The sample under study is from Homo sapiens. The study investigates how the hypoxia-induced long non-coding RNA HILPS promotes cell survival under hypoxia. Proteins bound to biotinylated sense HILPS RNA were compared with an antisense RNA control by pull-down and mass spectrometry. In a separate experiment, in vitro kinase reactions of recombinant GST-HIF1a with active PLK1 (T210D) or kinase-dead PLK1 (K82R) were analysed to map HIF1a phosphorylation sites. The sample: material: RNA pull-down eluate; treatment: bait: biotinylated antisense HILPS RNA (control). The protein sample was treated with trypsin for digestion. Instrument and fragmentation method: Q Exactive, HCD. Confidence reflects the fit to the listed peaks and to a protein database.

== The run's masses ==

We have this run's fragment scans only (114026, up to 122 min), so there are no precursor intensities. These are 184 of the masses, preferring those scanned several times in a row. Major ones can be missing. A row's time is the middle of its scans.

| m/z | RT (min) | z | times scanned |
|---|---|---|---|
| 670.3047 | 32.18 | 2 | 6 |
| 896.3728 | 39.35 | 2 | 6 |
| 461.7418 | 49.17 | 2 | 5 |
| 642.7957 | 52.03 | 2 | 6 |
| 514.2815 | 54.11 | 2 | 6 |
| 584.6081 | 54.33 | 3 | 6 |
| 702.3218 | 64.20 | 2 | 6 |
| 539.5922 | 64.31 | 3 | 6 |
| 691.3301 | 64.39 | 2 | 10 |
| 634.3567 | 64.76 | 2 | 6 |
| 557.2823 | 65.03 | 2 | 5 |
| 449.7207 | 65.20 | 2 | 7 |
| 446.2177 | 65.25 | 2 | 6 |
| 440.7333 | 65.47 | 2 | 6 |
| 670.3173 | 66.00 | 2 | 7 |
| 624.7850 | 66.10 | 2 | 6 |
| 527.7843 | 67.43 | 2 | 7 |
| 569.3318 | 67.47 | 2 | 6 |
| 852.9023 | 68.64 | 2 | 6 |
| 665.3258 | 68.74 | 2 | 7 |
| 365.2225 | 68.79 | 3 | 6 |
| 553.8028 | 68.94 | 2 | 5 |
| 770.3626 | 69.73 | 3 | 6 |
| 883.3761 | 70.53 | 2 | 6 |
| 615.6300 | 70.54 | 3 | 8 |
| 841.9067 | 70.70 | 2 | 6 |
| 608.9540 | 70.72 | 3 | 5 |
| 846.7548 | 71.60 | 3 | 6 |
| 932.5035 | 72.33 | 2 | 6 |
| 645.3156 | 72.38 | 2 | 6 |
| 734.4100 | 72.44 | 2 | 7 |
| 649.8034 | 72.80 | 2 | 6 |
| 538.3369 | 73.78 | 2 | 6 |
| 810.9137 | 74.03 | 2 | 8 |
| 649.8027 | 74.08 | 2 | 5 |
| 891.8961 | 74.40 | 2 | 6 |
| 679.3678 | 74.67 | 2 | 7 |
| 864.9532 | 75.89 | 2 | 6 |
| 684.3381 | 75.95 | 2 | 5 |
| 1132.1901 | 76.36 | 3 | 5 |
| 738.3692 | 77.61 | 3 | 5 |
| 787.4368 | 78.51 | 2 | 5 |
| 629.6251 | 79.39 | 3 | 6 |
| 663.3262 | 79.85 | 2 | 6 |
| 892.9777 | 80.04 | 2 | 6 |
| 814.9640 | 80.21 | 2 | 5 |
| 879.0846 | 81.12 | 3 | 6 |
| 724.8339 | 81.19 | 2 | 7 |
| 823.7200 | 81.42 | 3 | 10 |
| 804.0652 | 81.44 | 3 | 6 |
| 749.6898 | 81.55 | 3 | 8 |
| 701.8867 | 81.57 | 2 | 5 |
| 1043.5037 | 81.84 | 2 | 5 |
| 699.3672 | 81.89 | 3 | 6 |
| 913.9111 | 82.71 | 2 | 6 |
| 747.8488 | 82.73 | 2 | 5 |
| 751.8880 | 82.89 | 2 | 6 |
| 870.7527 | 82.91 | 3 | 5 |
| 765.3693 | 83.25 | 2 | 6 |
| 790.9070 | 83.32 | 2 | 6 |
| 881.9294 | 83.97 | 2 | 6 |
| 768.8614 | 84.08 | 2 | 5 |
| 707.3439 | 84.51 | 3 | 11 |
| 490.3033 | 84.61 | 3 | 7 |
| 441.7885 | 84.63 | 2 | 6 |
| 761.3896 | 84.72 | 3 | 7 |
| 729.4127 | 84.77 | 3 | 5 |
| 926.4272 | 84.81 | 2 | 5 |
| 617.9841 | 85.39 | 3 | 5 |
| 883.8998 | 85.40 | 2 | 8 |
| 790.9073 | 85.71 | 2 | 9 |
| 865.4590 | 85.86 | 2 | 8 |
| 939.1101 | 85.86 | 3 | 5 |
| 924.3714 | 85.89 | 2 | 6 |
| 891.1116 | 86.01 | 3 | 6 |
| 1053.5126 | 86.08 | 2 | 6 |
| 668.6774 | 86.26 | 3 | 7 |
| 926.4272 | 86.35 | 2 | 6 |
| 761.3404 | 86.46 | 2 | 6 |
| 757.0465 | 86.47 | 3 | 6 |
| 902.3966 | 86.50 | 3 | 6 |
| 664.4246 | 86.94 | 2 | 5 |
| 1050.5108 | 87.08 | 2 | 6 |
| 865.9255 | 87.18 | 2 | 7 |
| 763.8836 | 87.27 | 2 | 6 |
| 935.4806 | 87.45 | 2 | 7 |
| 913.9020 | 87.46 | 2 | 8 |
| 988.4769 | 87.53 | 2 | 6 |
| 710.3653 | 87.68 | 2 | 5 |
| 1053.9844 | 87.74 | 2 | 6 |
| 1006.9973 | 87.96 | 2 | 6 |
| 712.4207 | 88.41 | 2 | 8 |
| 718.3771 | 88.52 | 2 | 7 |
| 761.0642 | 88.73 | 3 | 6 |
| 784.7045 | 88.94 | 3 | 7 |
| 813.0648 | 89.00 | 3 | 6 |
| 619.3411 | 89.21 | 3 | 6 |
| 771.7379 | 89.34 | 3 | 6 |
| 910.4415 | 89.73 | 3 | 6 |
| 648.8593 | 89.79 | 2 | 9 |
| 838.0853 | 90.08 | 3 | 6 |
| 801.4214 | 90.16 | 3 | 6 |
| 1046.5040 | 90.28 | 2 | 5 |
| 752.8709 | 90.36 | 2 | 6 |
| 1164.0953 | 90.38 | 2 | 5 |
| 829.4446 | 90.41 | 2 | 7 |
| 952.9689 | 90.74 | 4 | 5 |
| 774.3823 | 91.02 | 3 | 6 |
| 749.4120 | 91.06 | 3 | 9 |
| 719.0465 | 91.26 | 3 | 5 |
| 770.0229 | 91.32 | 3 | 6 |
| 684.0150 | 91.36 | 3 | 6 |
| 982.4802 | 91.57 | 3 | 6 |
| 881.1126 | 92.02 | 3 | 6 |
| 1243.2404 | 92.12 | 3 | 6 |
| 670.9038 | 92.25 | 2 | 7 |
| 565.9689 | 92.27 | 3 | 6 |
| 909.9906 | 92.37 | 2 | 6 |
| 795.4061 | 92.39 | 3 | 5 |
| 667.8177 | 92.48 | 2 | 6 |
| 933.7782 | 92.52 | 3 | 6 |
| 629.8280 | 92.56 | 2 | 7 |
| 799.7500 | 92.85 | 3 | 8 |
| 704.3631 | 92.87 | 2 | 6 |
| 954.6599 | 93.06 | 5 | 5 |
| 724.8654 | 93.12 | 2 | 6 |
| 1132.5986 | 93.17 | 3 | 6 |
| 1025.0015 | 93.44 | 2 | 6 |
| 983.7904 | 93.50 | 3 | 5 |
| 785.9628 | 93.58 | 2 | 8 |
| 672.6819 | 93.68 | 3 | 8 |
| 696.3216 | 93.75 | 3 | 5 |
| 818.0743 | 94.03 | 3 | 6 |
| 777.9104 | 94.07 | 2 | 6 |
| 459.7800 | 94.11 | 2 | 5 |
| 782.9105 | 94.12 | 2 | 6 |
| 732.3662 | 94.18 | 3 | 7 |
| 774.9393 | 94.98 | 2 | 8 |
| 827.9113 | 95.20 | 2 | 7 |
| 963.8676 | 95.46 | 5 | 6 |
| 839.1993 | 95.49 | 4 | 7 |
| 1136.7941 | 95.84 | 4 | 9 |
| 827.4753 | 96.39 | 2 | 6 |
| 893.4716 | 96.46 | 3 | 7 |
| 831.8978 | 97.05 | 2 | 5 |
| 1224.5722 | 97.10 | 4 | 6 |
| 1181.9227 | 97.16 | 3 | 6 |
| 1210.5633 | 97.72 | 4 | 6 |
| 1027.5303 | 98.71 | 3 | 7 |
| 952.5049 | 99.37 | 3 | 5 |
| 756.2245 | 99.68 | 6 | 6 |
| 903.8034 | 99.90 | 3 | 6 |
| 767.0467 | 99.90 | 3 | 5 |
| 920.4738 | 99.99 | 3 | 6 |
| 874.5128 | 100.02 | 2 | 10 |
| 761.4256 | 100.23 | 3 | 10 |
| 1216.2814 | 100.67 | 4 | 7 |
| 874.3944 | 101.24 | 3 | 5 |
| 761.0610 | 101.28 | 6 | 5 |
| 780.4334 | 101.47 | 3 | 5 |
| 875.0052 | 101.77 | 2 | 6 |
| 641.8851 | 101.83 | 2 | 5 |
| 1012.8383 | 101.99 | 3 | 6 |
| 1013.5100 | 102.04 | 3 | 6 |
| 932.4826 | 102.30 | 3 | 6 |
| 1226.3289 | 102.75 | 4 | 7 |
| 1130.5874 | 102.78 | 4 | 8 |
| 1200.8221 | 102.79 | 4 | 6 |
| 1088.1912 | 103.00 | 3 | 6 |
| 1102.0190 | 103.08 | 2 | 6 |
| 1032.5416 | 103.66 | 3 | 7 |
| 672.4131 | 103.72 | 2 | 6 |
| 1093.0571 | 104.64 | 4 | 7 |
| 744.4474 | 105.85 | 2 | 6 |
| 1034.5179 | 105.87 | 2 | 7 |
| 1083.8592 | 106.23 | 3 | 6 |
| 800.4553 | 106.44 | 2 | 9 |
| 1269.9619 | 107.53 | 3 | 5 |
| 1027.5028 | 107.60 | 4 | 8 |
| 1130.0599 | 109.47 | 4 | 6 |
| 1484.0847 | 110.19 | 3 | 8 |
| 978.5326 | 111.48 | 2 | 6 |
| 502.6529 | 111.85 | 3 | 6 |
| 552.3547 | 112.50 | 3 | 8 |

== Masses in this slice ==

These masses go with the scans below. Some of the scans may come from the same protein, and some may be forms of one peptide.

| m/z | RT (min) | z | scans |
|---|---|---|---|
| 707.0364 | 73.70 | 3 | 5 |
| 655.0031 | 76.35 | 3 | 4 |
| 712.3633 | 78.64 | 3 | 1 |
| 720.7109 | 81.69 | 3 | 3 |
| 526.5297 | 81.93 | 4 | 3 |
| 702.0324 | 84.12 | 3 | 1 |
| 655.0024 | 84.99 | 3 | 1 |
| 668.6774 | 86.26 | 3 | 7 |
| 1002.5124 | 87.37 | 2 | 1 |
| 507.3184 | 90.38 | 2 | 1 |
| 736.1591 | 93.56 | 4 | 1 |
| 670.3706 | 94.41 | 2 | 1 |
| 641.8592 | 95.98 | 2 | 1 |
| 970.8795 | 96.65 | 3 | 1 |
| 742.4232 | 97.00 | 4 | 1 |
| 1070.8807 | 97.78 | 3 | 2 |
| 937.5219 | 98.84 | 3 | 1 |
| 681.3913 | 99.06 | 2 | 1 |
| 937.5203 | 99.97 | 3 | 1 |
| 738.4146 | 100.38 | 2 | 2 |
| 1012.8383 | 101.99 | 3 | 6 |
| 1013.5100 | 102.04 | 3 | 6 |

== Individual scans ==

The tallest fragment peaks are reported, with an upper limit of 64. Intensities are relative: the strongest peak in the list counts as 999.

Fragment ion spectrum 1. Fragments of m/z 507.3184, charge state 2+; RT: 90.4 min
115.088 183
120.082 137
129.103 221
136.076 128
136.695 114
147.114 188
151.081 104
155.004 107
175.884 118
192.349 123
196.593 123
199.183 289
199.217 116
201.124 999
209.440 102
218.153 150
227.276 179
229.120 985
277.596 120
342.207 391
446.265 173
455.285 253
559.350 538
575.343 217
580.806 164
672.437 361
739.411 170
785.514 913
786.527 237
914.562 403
Ion assignments:
  147.114 y1+
  218.153 y2+
  446.265 y4+
  559.350 y5+
  672.437 y6+
  785.514 y7+
  914.562 y8+
  229.120 b2+
  342.207 b3+
  455.285 b4+
  129.103 y1-H2O+
  201.124 a2+
Proposed peptides:
* VELILDIAK - 0.99

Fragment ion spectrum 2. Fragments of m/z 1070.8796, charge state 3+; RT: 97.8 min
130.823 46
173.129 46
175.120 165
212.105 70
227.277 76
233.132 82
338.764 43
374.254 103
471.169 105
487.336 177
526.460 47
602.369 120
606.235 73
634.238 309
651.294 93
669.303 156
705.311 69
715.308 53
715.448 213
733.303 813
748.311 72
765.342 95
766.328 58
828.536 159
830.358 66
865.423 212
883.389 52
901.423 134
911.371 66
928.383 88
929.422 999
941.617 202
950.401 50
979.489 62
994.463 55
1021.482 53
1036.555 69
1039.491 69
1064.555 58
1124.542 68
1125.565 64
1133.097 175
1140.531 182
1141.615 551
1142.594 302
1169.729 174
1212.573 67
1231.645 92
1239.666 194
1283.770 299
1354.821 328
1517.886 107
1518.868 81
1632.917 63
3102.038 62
Ion assignments:
  175.120 y1+
  374.254 y3+
  487.336 y4+
  602.369 y5+
  715.448 y6+
  828.536 y7+
  941.617 y8+
  1169.729 y10+
  1283.770 y11+
  1354.821 y12+
  1517.886 y13+
  1064.555 y19++
  1141.615 y21++
  1239.666 y23++
  471.169 b4+
  634.238 b5+
  733.303 b6+
  830.358 b7+
  929.422 b8+
  1140.531 b11+
  1133.097 y21-NH3++
  669.303 b6-CH4SO+
  865.423 b8-CH4SO+
  606.235 a5+
  705.311 a6+
  212.105 int PN
Proposed peptides:
* M[Oxidation]ADHYVPVPGGPNNNNYANVELILDIAKR - 0.99

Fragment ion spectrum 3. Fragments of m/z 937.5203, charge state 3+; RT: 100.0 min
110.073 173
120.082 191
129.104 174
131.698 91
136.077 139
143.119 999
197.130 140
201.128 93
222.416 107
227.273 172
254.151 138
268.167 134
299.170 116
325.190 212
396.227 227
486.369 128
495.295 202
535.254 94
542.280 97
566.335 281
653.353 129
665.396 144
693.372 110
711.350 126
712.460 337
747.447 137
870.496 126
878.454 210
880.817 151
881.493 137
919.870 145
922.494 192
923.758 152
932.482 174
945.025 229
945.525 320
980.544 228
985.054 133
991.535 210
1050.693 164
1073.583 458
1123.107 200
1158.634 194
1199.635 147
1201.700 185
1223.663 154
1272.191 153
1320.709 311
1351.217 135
Ion assignments:
  486.369 y4+
  712.460 y6+
  1050.693 y9+
  945.025 y17++
  980.544 y18++
  1073.583 y19++
  1123.107 y20++
  1158.634 y21++
  1272.191 y23++
  1320.709 y24++
  880.817 y24+++
  268.167 b2+
  495.295 b4+
  566.335 b5+
  665.396 b6+
  129.104 y1-H2O+
  143.119 a1+
  197.130 int PV
  325.190 int PVQ
  396.227 int PVQA
  110.073 Imm-H
  945.525 y17++ iso1
Proposed peptides:
* [Carbamidomethyl]-IPVQAVWAGWGHASENPKLPELLLK - 0.35

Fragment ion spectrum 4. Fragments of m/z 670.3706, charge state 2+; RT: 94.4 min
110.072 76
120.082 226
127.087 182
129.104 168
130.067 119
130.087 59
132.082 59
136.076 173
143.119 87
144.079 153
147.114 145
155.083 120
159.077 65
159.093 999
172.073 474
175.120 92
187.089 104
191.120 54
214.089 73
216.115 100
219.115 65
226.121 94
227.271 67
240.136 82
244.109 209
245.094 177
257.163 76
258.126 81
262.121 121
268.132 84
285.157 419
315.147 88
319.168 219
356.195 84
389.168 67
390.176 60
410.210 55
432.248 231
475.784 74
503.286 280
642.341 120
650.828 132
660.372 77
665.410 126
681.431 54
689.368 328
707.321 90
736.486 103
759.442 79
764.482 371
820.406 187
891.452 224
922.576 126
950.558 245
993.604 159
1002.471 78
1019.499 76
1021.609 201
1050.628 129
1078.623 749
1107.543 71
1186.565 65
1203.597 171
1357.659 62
Ion assignments:
  262.121 y2+
  390.176 y4+
  665.410 b6+
  764.482 b7+
  950.558 b8+
  475.784 b8++
  1021.609 b9+
  1078.623 b10+
  244.109 y2-H2O+
  736.486 a7+
  993.604 a9+
  1050.628 a10+
  315.147 int WAG
  159.093 Imm-W
Proposed peptides:
* RIPVQAVWAGWG - 0.75

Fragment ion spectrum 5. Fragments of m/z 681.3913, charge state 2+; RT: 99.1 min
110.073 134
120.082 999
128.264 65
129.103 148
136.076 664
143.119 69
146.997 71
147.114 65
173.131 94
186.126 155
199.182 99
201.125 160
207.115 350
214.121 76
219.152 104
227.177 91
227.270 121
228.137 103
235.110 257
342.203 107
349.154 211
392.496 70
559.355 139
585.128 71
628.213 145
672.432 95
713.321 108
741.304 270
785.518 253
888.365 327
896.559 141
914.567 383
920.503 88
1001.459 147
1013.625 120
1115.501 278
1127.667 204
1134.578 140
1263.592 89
Relative to scan 1, this peptide measures about 348.15 Da heavier. Shared peaks include that scan's y1+, y5+, y6+, y7+ and y8+.
Ion assignments:
  147.114 y1+
  559.355 y5+
  672.432 y6+
  785.518 y7+
  914.567 y8+
  1013.625 y9+
  1127.667 y10+
  235.110 b2+
  349.154 b3+
  129.103 y1-H2O+
  201.125 y2-NH3+
  896.559 y8-H2O+
  207.115 a2+
  186.126 int NV-CO
  199.182 int LI-CO
  214.121 int NV
  227.177 int LI
  342.203 int VEL
  136.076 Imm-Y
Proposed peptides:
* YANVELILDIAK - 0.99

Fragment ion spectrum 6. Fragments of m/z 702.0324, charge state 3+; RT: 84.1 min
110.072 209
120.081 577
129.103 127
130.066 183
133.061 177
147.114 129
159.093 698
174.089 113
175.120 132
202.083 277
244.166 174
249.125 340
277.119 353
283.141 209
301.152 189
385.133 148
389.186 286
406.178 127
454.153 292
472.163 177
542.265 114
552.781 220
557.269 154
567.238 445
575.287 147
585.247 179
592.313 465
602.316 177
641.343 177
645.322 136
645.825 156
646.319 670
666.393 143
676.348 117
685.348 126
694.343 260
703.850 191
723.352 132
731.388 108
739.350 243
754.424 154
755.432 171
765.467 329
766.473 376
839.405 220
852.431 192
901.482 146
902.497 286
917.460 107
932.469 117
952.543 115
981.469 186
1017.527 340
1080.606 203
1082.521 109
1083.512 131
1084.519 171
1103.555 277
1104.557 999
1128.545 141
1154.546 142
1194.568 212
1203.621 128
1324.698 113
Ion assignments:
  147.114 y1+
  244.166 y2+
  645.322 y6+
  839.405 y8+
  1082.521 y10+
  666.393 b6+
  765.467 b7+
  129.103 y1-H2O+
  175.120 b3-H2O++
  110.072 Imm-H
  159.093 Imm-W
Proposed peptides:
* RIPVQ[Deamidated]AVWAGWGHASENPK - 0.25
* R[Deamidated]IPVQAVWAGWGHASENPK - 0.15
Same sequence; the site is what is uncertain.

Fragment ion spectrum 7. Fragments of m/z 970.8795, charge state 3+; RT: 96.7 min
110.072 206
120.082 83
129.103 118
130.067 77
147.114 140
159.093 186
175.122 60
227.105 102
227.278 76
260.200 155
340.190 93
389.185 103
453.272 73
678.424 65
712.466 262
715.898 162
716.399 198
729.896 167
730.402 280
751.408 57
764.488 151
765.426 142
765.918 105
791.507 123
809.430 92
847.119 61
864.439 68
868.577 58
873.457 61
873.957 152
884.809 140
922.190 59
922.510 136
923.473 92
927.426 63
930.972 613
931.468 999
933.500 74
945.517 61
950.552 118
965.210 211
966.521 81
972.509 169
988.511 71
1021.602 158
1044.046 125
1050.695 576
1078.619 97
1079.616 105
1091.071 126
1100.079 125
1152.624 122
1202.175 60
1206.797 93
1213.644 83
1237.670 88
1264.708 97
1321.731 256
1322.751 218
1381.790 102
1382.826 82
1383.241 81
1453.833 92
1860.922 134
Ion assignments:
  147.114 y1+
  260.200 y2+
  712.466 y6+
  1050.695 y9+
  1381.790 y12+
  945.517 y17++
  764.488 b7+
  950.552 b8+
  1021.602 b9+
  1078.619 b10+
  1264.708 b11+
  1321.731 b12+
  729.896 b13++
  765.426 b14++
  873.457 b16++
  1860.922 b17+
  930.972 b17++
  1100.079 b20++
  129.103 y1-H2O+
  972.509 y18-NH3++
  175.122 b3-H2O++
  864.439 b16-H2O++
  1091.071 b20-H2O++
  965.210 precursor-NH3+++
  227.105 int PE
  340.190 int LPE
  453.272 int LPEL
  678.424 int PKLPEL
  110.072 Imm-H
  159.093 Imm-W
  730.402 b13++ iso1
  931.468 b17++ iso1
  1079.616 b10+ iso1
Proposed peptides:
* RIPVQAVWAGWGHASEN[Deamidated]PKLPELLLK - 0.98

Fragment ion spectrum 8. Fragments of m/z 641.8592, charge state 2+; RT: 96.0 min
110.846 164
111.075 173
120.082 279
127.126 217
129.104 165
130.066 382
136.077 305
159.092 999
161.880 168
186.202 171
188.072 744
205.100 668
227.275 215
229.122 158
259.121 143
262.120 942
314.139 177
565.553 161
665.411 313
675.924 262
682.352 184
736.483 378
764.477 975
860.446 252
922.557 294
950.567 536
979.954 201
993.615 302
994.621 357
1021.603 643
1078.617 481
Compared with scan 7, this peptide measures about 1627.91 Da lighter. Shared peaks include scan 7's b7+, b8+, b9+ and b10+.
Ion assignments:
  205.100 y1+
  262.120 y2+
  665.411 b6+
  764.477 b7+
  950.567 b8+
  1021.603 b9+
  1078.617 b10+
  736.483 a7+
  159.092 Imm-W
Proposed peptides:
* RIPVQAVWAGW - 0.99

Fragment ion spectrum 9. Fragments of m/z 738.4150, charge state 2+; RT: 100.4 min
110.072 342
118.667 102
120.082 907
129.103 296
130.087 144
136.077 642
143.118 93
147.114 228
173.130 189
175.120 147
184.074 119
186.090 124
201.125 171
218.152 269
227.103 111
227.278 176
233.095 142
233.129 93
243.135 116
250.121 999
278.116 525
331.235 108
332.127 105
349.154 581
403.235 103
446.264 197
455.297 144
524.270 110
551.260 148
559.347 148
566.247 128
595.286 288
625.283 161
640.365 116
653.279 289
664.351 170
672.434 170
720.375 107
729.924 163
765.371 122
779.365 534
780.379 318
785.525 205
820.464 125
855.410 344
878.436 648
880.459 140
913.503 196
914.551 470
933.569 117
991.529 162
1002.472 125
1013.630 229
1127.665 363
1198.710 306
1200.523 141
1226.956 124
Relative to scan 5, this peptide measures about 114.05 Da heavier. Recurring here: that scan's y1+, y5+, y6+, y7+, y8+, y9+ and y10+. Moved by the same mass: scan 5's b2+ to 349.154 (b3+ here).
Ion assignments:
  147.114 y1+
  218.152 y2+
  331.235 y3+
  446.264 y4+
  559.347 y5+
  672.434 y6+
  785.525 y7+
  914.551 y8+
  1013.630 y9+
  1127.665 y10+
  1198.710 y11+
  278.116 b2+
  349.154 b3+
  129.103 y1-H2O+
  130.087 y1-NH3+
  201.125 y2-NH3+
  332.127 b3-NH3+
  250.121 a2+
  186.090 int AN
  243.135 int EL
  136.077 Imm-Y
Proposed peptides:
* NYANVELILDIAK - 0.99

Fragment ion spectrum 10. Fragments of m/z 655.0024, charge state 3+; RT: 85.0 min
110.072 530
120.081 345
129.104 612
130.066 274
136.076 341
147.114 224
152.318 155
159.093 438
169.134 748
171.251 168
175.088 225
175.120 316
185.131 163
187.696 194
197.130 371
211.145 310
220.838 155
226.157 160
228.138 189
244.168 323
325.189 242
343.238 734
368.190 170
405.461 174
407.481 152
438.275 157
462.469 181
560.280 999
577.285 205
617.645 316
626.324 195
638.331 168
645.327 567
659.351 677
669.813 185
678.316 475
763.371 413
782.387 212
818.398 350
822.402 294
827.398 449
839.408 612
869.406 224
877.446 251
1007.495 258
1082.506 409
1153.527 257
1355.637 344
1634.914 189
Ion assignments:
  147.114 y1+
  244.168 y2+
  645.327 y6+
  782.387 y7+
  839.408 y8+
  1082.506 y10+
  577.285 y11++
  1355.637 y12+
  678.316 y12++
  763.371 y14++
  827.398 y15++
  211.145 b2+
  438.275 b4+
  129.104 y1-H2O+
  226.157 y2-H2O+
  818.398 y15-H2O++
  325.189 int PVQ
  110.072 Imm-H
  159.093 Imm-W
Proposed peptides:
* IPVQAVW[Oxidation]AGWGHASENPK - 0.75

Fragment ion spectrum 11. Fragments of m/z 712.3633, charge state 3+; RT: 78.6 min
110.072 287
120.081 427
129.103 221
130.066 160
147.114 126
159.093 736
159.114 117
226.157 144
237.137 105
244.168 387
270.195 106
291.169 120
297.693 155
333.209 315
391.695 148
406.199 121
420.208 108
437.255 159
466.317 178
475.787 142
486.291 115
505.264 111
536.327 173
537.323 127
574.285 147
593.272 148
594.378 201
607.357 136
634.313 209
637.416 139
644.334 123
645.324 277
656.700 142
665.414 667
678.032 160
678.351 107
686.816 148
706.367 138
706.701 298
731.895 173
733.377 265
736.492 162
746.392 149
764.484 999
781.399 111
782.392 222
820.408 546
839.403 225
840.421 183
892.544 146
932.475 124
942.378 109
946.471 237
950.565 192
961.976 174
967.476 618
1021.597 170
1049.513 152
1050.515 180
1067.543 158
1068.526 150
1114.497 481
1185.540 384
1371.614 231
Compared with scan 8, the neutral mass is about 852.36 Da heavier. Shared peaks include scan 8's b6+, b7+, b8+ and b9+. Moved by the same mass: scan 8's y2+ to 1114.497 (y10+ here).
Ion assignments:
  147.114 y1+
  244.168 y2+
  574.285 y5+
  645.324 y6+
  782.392 y7+
  391.695 y7++
  839.403 y8+
  420.208 y8++
  1114.497 y10+
  1185.540 y11+
  593.272 y11++
  1371.614 y12+
  270.195 b2+
  466.317 b4+
  594.378 b5+
  297.693 b5++
  665.414 b6+
  333.209 b6++
  764.484 b7+
  950.565 b8+
  475.787 b8++
  1021.597 b9+
  781.399 b14++
  946.471 b17++
  129.103 y1-H2O+
  226.157 y2-H2O+
  637.416 a6+
  736.492 a7+
  706.367 precursor-H2O+++
  706.701 precursor-NH3+++
  110.072 Imm-H
  159.093 Imm-W
Proposed peptides:
* RIPVQAVWAGW[Dioxidation]GHASENPK - 0.90

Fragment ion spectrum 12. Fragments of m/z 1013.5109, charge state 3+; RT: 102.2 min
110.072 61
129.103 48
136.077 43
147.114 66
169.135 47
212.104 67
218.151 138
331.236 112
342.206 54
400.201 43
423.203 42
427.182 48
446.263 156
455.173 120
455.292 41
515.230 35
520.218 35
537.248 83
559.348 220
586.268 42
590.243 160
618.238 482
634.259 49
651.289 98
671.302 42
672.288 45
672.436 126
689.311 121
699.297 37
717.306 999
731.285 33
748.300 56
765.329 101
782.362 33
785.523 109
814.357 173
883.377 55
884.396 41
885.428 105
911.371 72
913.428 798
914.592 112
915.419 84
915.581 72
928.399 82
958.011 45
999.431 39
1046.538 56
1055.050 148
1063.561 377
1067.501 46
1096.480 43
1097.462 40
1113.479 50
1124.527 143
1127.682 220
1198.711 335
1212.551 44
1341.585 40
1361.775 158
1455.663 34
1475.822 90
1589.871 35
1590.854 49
Against scan 9, the neutral mass is about 1562.70 Da heavier. The peaks in common include scan 9's y2+, y3+, y4+, y5+, y6+, y7+, y10+ and y11+.
Ion assignments:
  147.114 y1+
  218.151 y2+
  331.236 y3+
  446.263 y4+
  559.348 y5+
  672.436 y6+
  785.523 y7+
  1127.682 y10+
  1198.711 y11+
  1361.775 y12+
  1475.822 y13+
  1589.871 y14+
  958.011 y17++
  1063.561 y20++
  455.173 b4+
  618.238 b5+
  717.306 b6+
  814.357 b7+
  913.428 b8+
  1067.501 b10+
  1124.527 b11+
  782.362 b15++
  129.103 y1-H2O+
  1055.050 y20-NH3++
  699.297 b6-H2O+
  590.243 a5+
  689.311 a6+
  212.104 int PN
  342.206 int VEL
  400.201 int HYV
  423.203 int PGGPN
  455.292 int VELI
  515.230 int DHYV
  537.248 int PGGPNN
  110.072 Imm-H
  136.077 Imm-Y
Proposed peptides:
* MADHYVPVPGGPNNNNYANVELILDIAK - 0.99

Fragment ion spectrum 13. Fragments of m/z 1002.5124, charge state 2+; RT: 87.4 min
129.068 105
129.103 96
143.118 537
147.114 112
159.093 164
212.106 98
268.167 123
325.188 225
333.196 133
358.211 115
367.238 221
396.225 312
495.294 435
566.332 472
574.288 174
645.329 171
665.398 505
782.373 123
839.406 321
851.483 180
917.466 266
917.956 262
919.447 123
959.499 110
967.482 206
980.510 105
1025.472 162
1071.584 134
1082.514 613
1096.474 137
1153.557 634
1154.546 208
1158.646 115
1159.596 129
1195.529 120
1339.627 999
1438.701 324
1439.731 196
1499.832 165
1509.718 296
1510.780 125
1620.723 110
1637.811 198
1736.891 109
Against scan 11, the neutral mass is about 131.06 Da lighter. Recurring here: scan 11's y1+, y5+, y6+ and y8+.
Ion assignments:
  147.114 y1+
  358.211 y3+
  574.288 y5+
  645.329 y6+
  782.373 y7+
  839.406 y8+
  1025.472 y9+
  1082.514 y10+
  1153.557 y11+
  1339.627 y12+
  1438.701 y13+
  1509.718 y14+
  1637.811 y15+
  1736.891 y16+
  917.466 y17++
  268.167 b2+
  367.238 b3+
  495.294 b4+
  566.332 b5+
  665.398 b6+
  851.483 b7+
  129.103 y1-H2O+
  143.118 a1+
  129.068 int AG
  212.106 int NP
  325.188 int PVQ
  396.225 int PVQA
  159.093 Imm-W
Proposed peptides:
* [Carbamidomethyl]-IPVQAVWAGWGHASENPK - 0.90

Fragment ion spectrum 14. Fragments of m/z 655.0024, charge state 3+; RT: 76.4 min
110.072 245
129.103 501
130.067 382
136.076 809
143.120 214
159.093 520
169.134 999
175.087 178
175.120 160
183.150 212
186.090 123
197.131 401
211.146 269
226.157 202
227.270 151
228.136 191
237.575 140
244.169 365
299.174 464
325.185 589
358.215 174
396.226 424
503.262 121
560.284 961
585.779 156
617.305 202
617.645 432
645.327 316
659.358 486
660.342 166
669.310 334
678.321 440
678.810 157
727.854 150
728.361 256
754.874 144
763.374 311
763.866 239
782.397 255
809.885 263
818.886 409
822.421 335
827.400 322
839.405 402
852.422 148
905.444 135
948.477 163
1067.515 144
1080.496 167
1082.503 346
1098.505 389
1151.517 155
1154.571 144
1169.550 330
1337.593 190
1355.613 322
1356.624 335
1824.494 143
Compared with scan 13, the neutral mass is about 41.02 Da lighter. The peaks in common include scan 13's y3+, y6+ and y8+.
Ion assignments:
  244.169 y2+
  358.215 y3+
  645.327 y6+
  782.397 y7+
  839.405 y8+
  1098.505 y10+
  1169.550 y11+
  1355.613 y12+
  678.321 y12++
  727.854 y13++
  763.374 y14++
  827.400 y15++
  211.146 b2+
  129.103 y1-H2O+
  226.157 y2-H2O+
  1080.496 y10-H2O+
  1151.517 y11-H2O+
  1337.593 y12-H2O+
  669.310 y12-H2O++
  818.886 y15-NH3++
  183.150 a2+
  299.174 int VQA
  396.226 int PVQA
  110.072 Imm-H
  159.093 Imm-W
  728.361 y13++ iso1
  1356.624 y12+ iso1
Proposed peptides:
* IPVQAVWAGW[Oxidation]GHASENPK - 0.75

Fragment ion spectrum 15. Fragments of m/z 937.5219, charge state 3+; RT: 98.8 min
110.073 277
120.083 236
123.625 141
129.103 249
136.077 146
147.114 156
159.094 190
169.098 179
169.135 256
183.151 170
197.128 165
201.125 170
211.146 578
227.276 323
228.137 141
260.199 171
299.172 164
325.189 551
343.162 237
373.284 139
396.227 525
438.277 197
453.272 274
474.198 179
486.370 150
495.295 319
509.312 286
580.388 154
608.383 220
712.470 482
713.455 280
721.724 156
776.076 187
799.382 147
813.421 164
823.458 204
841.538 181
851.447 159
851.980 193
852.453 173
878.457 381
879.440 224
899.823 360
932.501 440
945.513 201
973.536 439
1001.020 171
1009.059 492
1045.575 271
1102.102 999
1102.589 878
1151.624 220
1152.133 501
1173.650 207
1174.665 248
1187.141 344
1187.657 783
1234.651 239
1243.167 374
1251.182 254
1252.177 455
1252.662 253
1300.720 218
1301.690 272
Ion assignments:
  147.114 y1+
  260.199 y2+
  373.284 y3+
  486.370 y4+
  712.470 y6+
  851.980 y15++
  973.536 y17++
  1009.059 y18++
  1102.102 y19++
  1151.624 y20++
  1187.141 y21++
  1251.182 y22++
  1300.720 y23++
  211.146 b2+
  438.277 b4+
  509.312 b5+
  608.383 b6+
  129.103 y1-H2O+
  183.151 a2+
  580.388 a6+
  299.172 int VQA
  325.189 int PVQ
  396.227 int PVQA
  453.272 int LPEL
  495.295 int PVQAV
  110.073 Imm-H
  159.094 Imm-W
  1152.133 y20++ iso1
Proposed peptides:
* IPVQAVWAGWGH[Carbamidomethyl]ASENPKLPELLLK - 0.30
* IPVQAVWAGWGHASE[Carbamidomethyl]NPKLPELLLK - 0.20
* IPVQAVWAGWGHASENPK[Carbamidomethyl]LPELLLK - 0.20
Same sequence; the site is what is uncertain.

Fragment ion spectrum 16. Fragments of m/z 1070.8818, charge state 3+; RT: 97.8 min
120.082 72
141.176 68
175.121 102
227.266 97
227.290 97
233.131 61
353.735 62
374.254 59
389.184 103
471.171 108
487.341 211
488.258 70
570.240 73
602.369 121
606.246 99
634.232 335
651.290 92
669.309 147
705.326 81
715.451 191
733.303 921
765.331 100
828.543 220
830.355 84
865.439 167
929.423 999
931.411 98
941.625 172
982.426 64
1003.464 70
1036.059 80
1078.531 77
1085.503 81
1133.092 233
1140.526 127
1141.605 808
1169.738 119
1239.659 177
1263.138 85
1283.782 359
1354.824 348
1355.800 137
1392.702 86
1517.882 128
The same precursor as scan 2 and at about the same time. Shared peaks include scan 2's y7+, y8+, y10+, y11+, y12+, y13+, y21++ and y23++.
Ion assignments:
  175.121 y1+
  374.254 y3+
  487.341 y4+
  602.369 y5+
  715.451 y6+
  828.543 y7+
  941.625 y8+
  1169.738 y10+
  1283.782 y11+
  1354.824 y12+
  1517.882 y13+
  1036.059 y18++
  1141.605 y21++
  1239.659 y23++
  471.171 b4+
  634.232 b5+
  733.303 b6+
  830.355 b7+
  929.423 b8+
  1140.526 b11+
  1133.092 y21-NH3++
  570.240 b5-CH4SO+
  669.309 b6-CH4SO+
Proposed peptides:
* M[Oxidation]ADHYVPVPGGPNNNNYANVELILDIAKR - 0.99

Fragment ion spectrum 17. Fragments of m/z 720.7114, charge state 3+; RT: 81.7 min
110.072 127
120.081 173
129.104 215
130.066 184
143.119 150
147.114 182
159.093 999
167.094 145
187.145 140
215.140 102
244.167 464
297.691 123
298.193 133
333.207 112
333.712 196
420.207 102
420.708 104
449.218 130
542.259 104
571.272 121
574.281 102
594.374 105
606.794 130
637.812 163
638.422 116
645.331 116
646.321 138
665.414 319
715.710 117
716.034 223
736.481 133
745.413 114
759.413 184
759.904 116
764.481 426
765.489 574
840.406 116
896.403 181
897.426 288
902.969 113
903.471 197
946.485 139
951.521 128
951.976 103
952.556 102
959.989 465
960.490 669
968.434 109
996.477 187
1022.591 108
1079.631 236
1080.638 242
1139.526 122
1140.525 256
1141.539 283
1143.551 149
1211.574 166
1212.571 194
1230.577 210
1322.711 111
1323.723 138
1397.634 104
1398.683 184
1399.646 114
Relative to scan 11, the neutral mass is about 25.04 Da heavier. Recurring here: scan 11's b5++, b6+, b6++, b7+, y1+, y2+, y5+ and y6+. Moved by the same mass: scan 11's y10+ to 1139.526.
Ion assignments:
  147.114 y1+
  244.167 y2+
  574.281 y5+
  645.331 y6+
  420.207 y7++
  1139.526 y10+
  594.374 b5+
  297.691 b5++
  665.414 b6+
  333.207 b6++
  764.481 b7+
  129.104 y1-H2O+
  736.481 a7+
  110.072 Imm-H
  159.093 Imm-W
  420.708 y7++ iso1
Proposed peptides:
* RIPVQAVWAGWGH[Carbamidomethyl]ASENPK - 0.70

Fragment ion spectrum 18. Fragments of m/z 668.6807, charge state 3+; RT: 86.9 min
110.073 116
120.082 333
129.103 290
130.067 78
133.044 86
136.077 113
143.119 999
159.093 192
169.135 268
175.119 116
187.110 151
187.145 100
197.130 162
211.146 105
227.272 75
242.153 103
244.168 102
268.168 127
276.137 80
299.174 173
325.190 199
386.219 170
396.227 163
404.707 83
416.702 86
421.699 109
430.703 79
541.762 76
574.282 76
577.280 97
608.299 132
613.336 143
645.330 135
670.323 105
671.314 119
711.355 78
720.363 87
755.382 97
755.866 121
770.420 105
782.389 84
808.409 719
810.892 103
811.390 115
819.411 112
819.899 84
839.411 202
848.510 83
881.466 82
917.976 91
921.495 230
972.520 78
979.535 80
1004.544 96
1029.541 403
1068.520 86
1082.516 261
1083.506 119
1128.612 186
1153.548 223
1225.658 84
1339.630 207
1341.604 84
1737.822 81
Same neutral mass as scan 13, at another charge and at about the same time. Recurring here: that scan's b2+, y5+, y6+, y7+, y8+, y10+, y11+ and y12+.
Ion assignments:
  244.168 y2+
  574.282 y5+
  645.330 y6+
  782.389 y7+
  839.411 y8+
  1082.516 y10+
  541.762 y10++
  1153.548 y11+
  577.280 y11++
  1339.630 y12+
  670.323 y12++
  755.382 y14++
  819.411 y15++
  268.168 b2+
  979.535 b9+
  129.103 y1-H2O+
  810.892 y15-NH3++
  143.119 a1+
  299.174 int VQA
  325.190 int PVQ
  396.227 int PVQA
  110.073 Imm-H
  159.093 Imm-W
  811.390 y15-NH3++ iso1
Proposed peptides:
* [Carbamidomethyl]-IPVQAVWAGWGHASENPK - 0.55

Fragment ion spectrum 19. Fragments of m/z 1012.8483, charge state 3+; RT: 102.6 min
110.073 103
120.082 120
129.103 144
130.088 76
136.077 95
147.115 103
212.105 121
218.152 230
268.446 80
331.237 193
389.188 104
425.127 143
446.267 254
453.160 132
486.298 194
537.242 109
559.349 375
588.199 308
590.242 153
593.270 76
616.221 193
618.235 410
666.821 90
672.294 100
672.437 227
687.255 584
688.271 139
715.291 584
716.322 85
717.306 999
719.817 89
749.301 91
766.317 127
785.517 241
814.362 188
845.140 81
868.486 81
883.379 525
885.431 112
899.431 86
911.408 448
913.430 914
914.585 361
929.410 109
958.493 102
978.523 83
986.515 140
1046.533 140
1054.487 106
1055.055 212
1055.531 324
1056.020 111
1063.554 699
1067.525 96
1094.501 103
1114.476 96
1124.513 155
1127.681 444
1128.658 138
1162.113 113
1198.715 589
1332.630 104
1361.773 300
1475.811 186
Compared with scan 12, the neutral mass is about 1.99 Da lighter. Recurring here: scan 12's y5+, y6+, y7+, y10+, y11+, y12+, y13+ and y20++.
Ion assignments:
  147.115 y1+
  218.152 y2+
  331.237 y3+
  446.267 y4+
  559.349 y5+
  672.437 y6+
  785.517 y7+
  1127.681 y10+
  1198.715 y11+
  1361.773 y12+
  1475.811 y13+
  986.515 y18++
  1063.554 y20++
  453.160 b4+
  616.221 b5+
  715.291 b6+
  911.408 b8+
  129.103 y1-H2O+
  130.088 y1-NH3+
  1055.055 y20-NH3++
  212.105 int PN
  537.242 int PGGPNN
  110.073 Imm-H
  136.077 Imm-Y
Proposed peptides:
* M[Oxidation]AD[Dehydrated]HYVPVPGGPNNNNYANVELILDIAK - 0.65
* MAD[Dehydrated]H[Oxidation]YVPVPGGPNNNNYANVELILDIAK - 0.20
Same sequence; the site is what is uncertain.

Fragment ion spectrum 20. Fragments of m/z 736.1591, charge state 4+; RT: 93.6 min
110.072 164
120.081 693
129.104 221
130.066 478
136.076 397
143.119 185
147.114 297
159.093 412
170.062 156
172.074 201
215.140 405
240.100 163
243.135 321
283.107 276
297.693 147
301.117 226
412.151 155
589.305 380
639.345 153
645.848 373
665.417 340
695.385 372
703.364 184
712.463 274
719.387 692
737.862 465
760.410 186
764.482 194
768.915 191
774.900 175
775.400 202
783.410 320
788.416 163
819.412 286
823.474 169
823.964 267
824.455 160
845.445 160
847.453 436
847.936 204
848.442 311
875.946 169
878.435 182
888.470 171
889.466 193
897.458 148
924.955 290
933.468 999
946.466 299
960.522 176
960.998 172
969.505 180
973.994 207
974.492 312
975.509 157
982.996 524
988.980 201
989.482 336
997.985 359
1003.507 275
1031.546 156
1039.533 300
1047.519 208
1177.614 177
Ion assignments:
  147.114 y1+
  712.463 y6+
  823.474 y15++
  783.410 y21+++
  297.693 b5++
  665.417 b6+
  764.482 b7+
  946.466 b17++
  819.412 b22+++
  129.104 y1-H2O+
  110.072 Imm-H
  159.093 Imm-W
Proposed peptides:
* RIPVQAVW[Dioxidation]AGWGHASENPKLPELLLK - 0.15
* RIPVQAVWAGW[Dioxidation]GHASENPKLPELLLK - 0.10
Same sequence; the site is what is uncertain.

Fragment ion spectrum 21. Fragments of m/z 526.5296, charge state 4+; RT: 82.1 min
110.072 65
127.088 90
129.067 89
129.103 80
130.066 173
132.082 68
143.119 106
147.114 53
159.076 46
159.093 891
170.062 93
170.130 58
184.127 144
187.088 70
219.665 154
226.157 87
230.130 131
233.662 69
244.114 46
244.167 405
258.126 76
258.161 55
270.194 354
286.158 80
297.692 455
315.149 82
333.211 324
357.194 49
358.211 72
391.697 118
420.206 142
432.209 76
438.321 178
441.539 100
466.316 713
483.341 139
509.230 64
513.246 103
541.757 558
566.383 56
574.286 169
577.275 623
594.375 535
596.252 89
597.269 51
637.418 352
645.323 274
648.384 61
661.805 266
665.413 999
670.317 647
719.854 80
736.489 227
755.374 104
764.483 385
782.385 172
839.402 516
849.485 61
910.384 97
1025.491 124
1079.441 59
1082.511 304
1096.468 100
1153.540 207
Relative to scan 11, this peptide measures about 31.98 Da lighter. Shared peaks include that scan's y1+, y2+, y5+, y6+, y7+, y7++, y8+ and y8++. Moved by the same mass, divided by the ion's charge: that scan's y10+ to 1082.511, y11+ to 1153.540, y11++ to 577.275.
Ion assignments:
  147.114 y1+
  244.167 y2+
  358.211 y3+
  574.286 y5+
  645.323 y6+
  782.385 y7+
  391.697 y7++
  839.402 y8+
  420.206 y8++
  1025.491 y9+
  513.246 y9++
  1082.511 y10+
  541.757 y10++
  1153.540 y11+
  577.275 y11++
  670.317 y12++
  719.854 y13++
  755.374 y14++
  270.194 b2+
  184.127 b3++
  466.316 b4+
  233.662 b4++
  594.375 b5+
  297.692 b5++
  665.413 b6+
  333.211 b6++
  764.483 b7+
  129.103 y1-H2O+
  226.157 y2-H2O+
  661.805 y12-NH3++
  127.088 b2-NH3++
  648.384 b6-NH3+
  438.321 a4+
  566.383 a5+
  637.418 a6+
  736.489 a7+
  129.067 int AG
  159.076 int AS
  230.130 int WA-CO
  258.126 int WA
  258.161 int VW-CO
  286.158 int VW
  315.149 int WAG
  357.194 int AVW
  110.072 Imm-H
  159.093 Imm-W
Proposed peptides:
* RIPVQAVWAGWGHASENPK - 0.99

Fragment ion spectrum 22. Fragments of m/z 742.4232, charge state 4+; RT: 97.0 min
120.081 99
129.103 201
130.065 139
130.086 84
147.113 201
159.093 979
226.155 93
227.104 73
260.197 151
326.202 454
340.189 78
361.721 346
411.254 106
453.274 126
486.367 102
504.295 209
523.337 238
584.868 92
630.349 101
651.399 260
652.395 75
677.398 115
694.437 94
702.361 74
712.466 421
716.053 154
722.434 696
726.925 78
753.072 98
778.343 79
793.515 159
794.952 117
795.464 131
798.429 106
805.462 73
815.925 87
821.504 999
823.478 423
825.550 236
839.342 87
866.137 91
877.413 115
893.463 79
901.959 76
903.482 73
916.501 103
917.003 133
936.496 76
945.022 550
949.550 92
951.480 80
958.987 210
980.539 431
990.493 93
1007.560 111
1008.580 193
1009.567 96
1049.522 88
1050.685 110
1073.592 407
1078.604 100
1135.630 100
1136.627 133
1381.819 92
Ion assignments:
  147.113 y1+
  260.197 y2+
  486.367 y4+
  712.466 y6+
  825.550 y7+
  1050.685 y9+
  794.952 y14++
  823.478 y15++
  916.501 y16++
  945.022 y17++
  630.349 y17+++
  980.539 y18++
  1073.592 y19++
  716.053 y19+++
  523.337 b4+
  651.399 b5+
  326.202 b5++
  722.434 b6+
  361.721 b6++
  821.504 b7+
  411.254 b7++
  504.295 b8++
  1078.604 b9+
  1135.630 b10+
  901.959 b16++
  958.987 b17++
  129.103 y1-H2O+
  130.086 y1-NH3+
  936.496 y17-NH3++
  694.437 a6+
  226.155 int PK
  227.104 int PE
  340.189 int LPE
  453.274 int LPEL
  159.093 Imm-W
  917.003 y16++ iso1
  1136.627 b10+ iso1
Proposed peptides:
* [Carbamidomethyl]-RIPVQAVWAGWGHASENPKLPELLLK - 0.45

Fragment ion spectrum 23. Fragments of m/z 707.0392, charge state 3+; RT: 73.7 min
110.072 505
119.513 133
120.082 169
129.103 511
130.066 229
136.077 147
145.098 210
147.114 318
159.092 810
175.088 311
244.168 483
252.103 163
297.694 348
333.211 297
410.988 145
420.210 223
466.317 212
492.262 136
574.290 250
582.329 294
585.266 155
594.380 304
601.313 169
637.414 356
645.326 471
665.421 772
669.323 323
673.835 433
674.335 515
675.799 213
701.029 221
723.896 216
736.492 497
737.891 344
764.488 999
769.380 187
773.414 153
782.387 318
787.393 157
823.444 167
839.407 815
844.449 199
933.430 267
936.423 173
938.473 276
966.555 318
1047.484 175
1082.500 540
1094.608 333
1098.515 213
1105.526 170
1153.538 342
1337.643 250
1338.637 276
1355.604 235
Compared with scan 21, the neutral mass is about 16.01 Da heavier. Recurring here: that scan's y2+, y5+, y6+, y7+, y8+, y8++, y10+ and y11+.
Ion assignments:
  147.114 y1+
  244.168 y2+
  574.290 y5+
  645.326 y6+
  782.387 y7+
  839.407 y8+
  420.210 y8++
  1082.500 y10+
  1153.538 y11+
  1355.604 y12+
  466.317 b4+
  594.380 b5+
  297.694 b5++
  665.421 b6+
  333.211 b6++
  764.488 b7+
  966.555 b8+
  1094.608 b10+
  737.891 b13++
  773.414 b14++
  938.473 b17++
  129.103 y1-H2O+
  637.414 a6+
  736.492 a7+
  701.029 precursor-H2O+++
  110.072 Imm-H
  159.092 Imm-W
Proposed peptides:
* RIPVQAVW[Oxidation]AGWGHASENPK - 0.90

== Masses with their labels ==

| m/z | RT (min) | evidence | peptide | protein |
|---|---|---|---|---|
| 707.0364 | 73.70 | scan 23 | RIPVQAVW[Oxidation]AGWGHASENPK | ACACA (or a close relative) |
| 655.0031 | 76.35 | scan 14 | IPVQAVWAGW[Oxidation]GHASENPK (uncertain) | ACACA (or a close relative), if the peptide is right |
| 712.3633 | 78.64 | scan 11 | RIPVQAVWAGW[Dioxidation]GHASENPK | ACACA (or a close relative) |
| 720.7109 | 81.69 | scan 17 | RIPVQAVWAGWGH[Carbamidomethyl]ASENPK (uncertain) | ACACA (or a close relative), if the peptide is right |
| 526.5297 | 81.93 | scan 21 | RIPVQAVWAGWGHASENPK | ACACA (or a close relative) |
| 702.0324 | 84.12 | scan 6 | RIPVQ[Deamidated]AVWAGWGHASENPK (only a guess) | ACACA (or a close relative), if the peptide is right |
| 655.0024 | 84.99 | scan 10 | IPVQAVW[Oxidation]AGWGHASENPK (uncertain) | ACACA (or a close relative), if the peptide is right |
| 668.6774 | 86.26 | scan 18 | [Carbamidomethyl]-IPVQAVWAGWGHASENPK (uncertain) | ACACA (or a close relative), if the peptide is right |
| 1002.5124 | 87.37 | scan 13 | [Carbamidomethyl]-IPVQAVWAGWGHASENPK | ACACA (or a close relative) |
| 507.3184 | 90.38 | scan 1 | VELILDIAK | ACACA |
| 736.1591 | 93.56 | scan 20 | RIPVQAVW[Dioxidation]AGWGHASENPKLPELLLK (only a guess) | ACACA, if the peptide is right |
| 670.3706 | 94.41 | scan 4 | RIPVQAVWAGWG (uncertain) | ACACA (or a close relative), if the peptide is right |
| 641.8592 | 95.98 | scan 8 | RIPVQAVWAGW | ACACA (or a close relative) |
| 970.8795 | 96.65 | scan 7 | RIPVQAVWAGWGHASEN[Deamidated]PKLPELLLK | ACACA |
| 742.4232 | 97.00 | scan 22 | [Carbamidomethyl]-RIPVQAVWAGWGHASENPKLPELLLK (only a guess) | ACACA, if the peptide is right |
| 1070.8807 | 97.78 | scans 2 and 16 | M[Oxidation]ADHYVPVPGGPNNNNYANVELILDIAKR | ACACA |
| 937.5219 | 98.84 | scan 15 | IPVQAVWAGWGH[Carbamidomethyl]ASENPKLPELLLK (only a guess) | ACACA, if the peptide is right |
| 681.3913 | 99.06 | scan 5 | YANVELILDIAK | ACACA |
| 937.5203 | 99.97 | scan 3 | [Carbamidomethyl]-IPVQAVWAGWGHASENPKLPELLLK (only a guess) | ACACA, if the peptide is right |
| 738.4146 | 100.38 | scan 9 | NYANVELILDIAK | ACACA |
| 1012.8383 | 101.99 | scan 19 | M[Oxidation]AD[Dehydrated]HYVPVPGGPNNNNYANVELILDIAK (site uncertain) | ACACA |
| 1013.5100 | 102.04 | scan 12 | MADHYVPVPGGPNNNNYANVELILDIAK | ACACA |

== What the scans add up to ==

- Scans 1, 2, 5, 7, 8, 9, 11, 12, 13, 16, 19, 21 and 23: 9 peptides of Acetyl-CoA carboxylase 1 (ACACA, Q13085). These scans cover residues 171-224 of its 2346 residues. 3 of the peptides could also come from a close relative. Scans 3, 4, 6, 10, 14, 15, 17, 18, 20 and 22 may belong here too.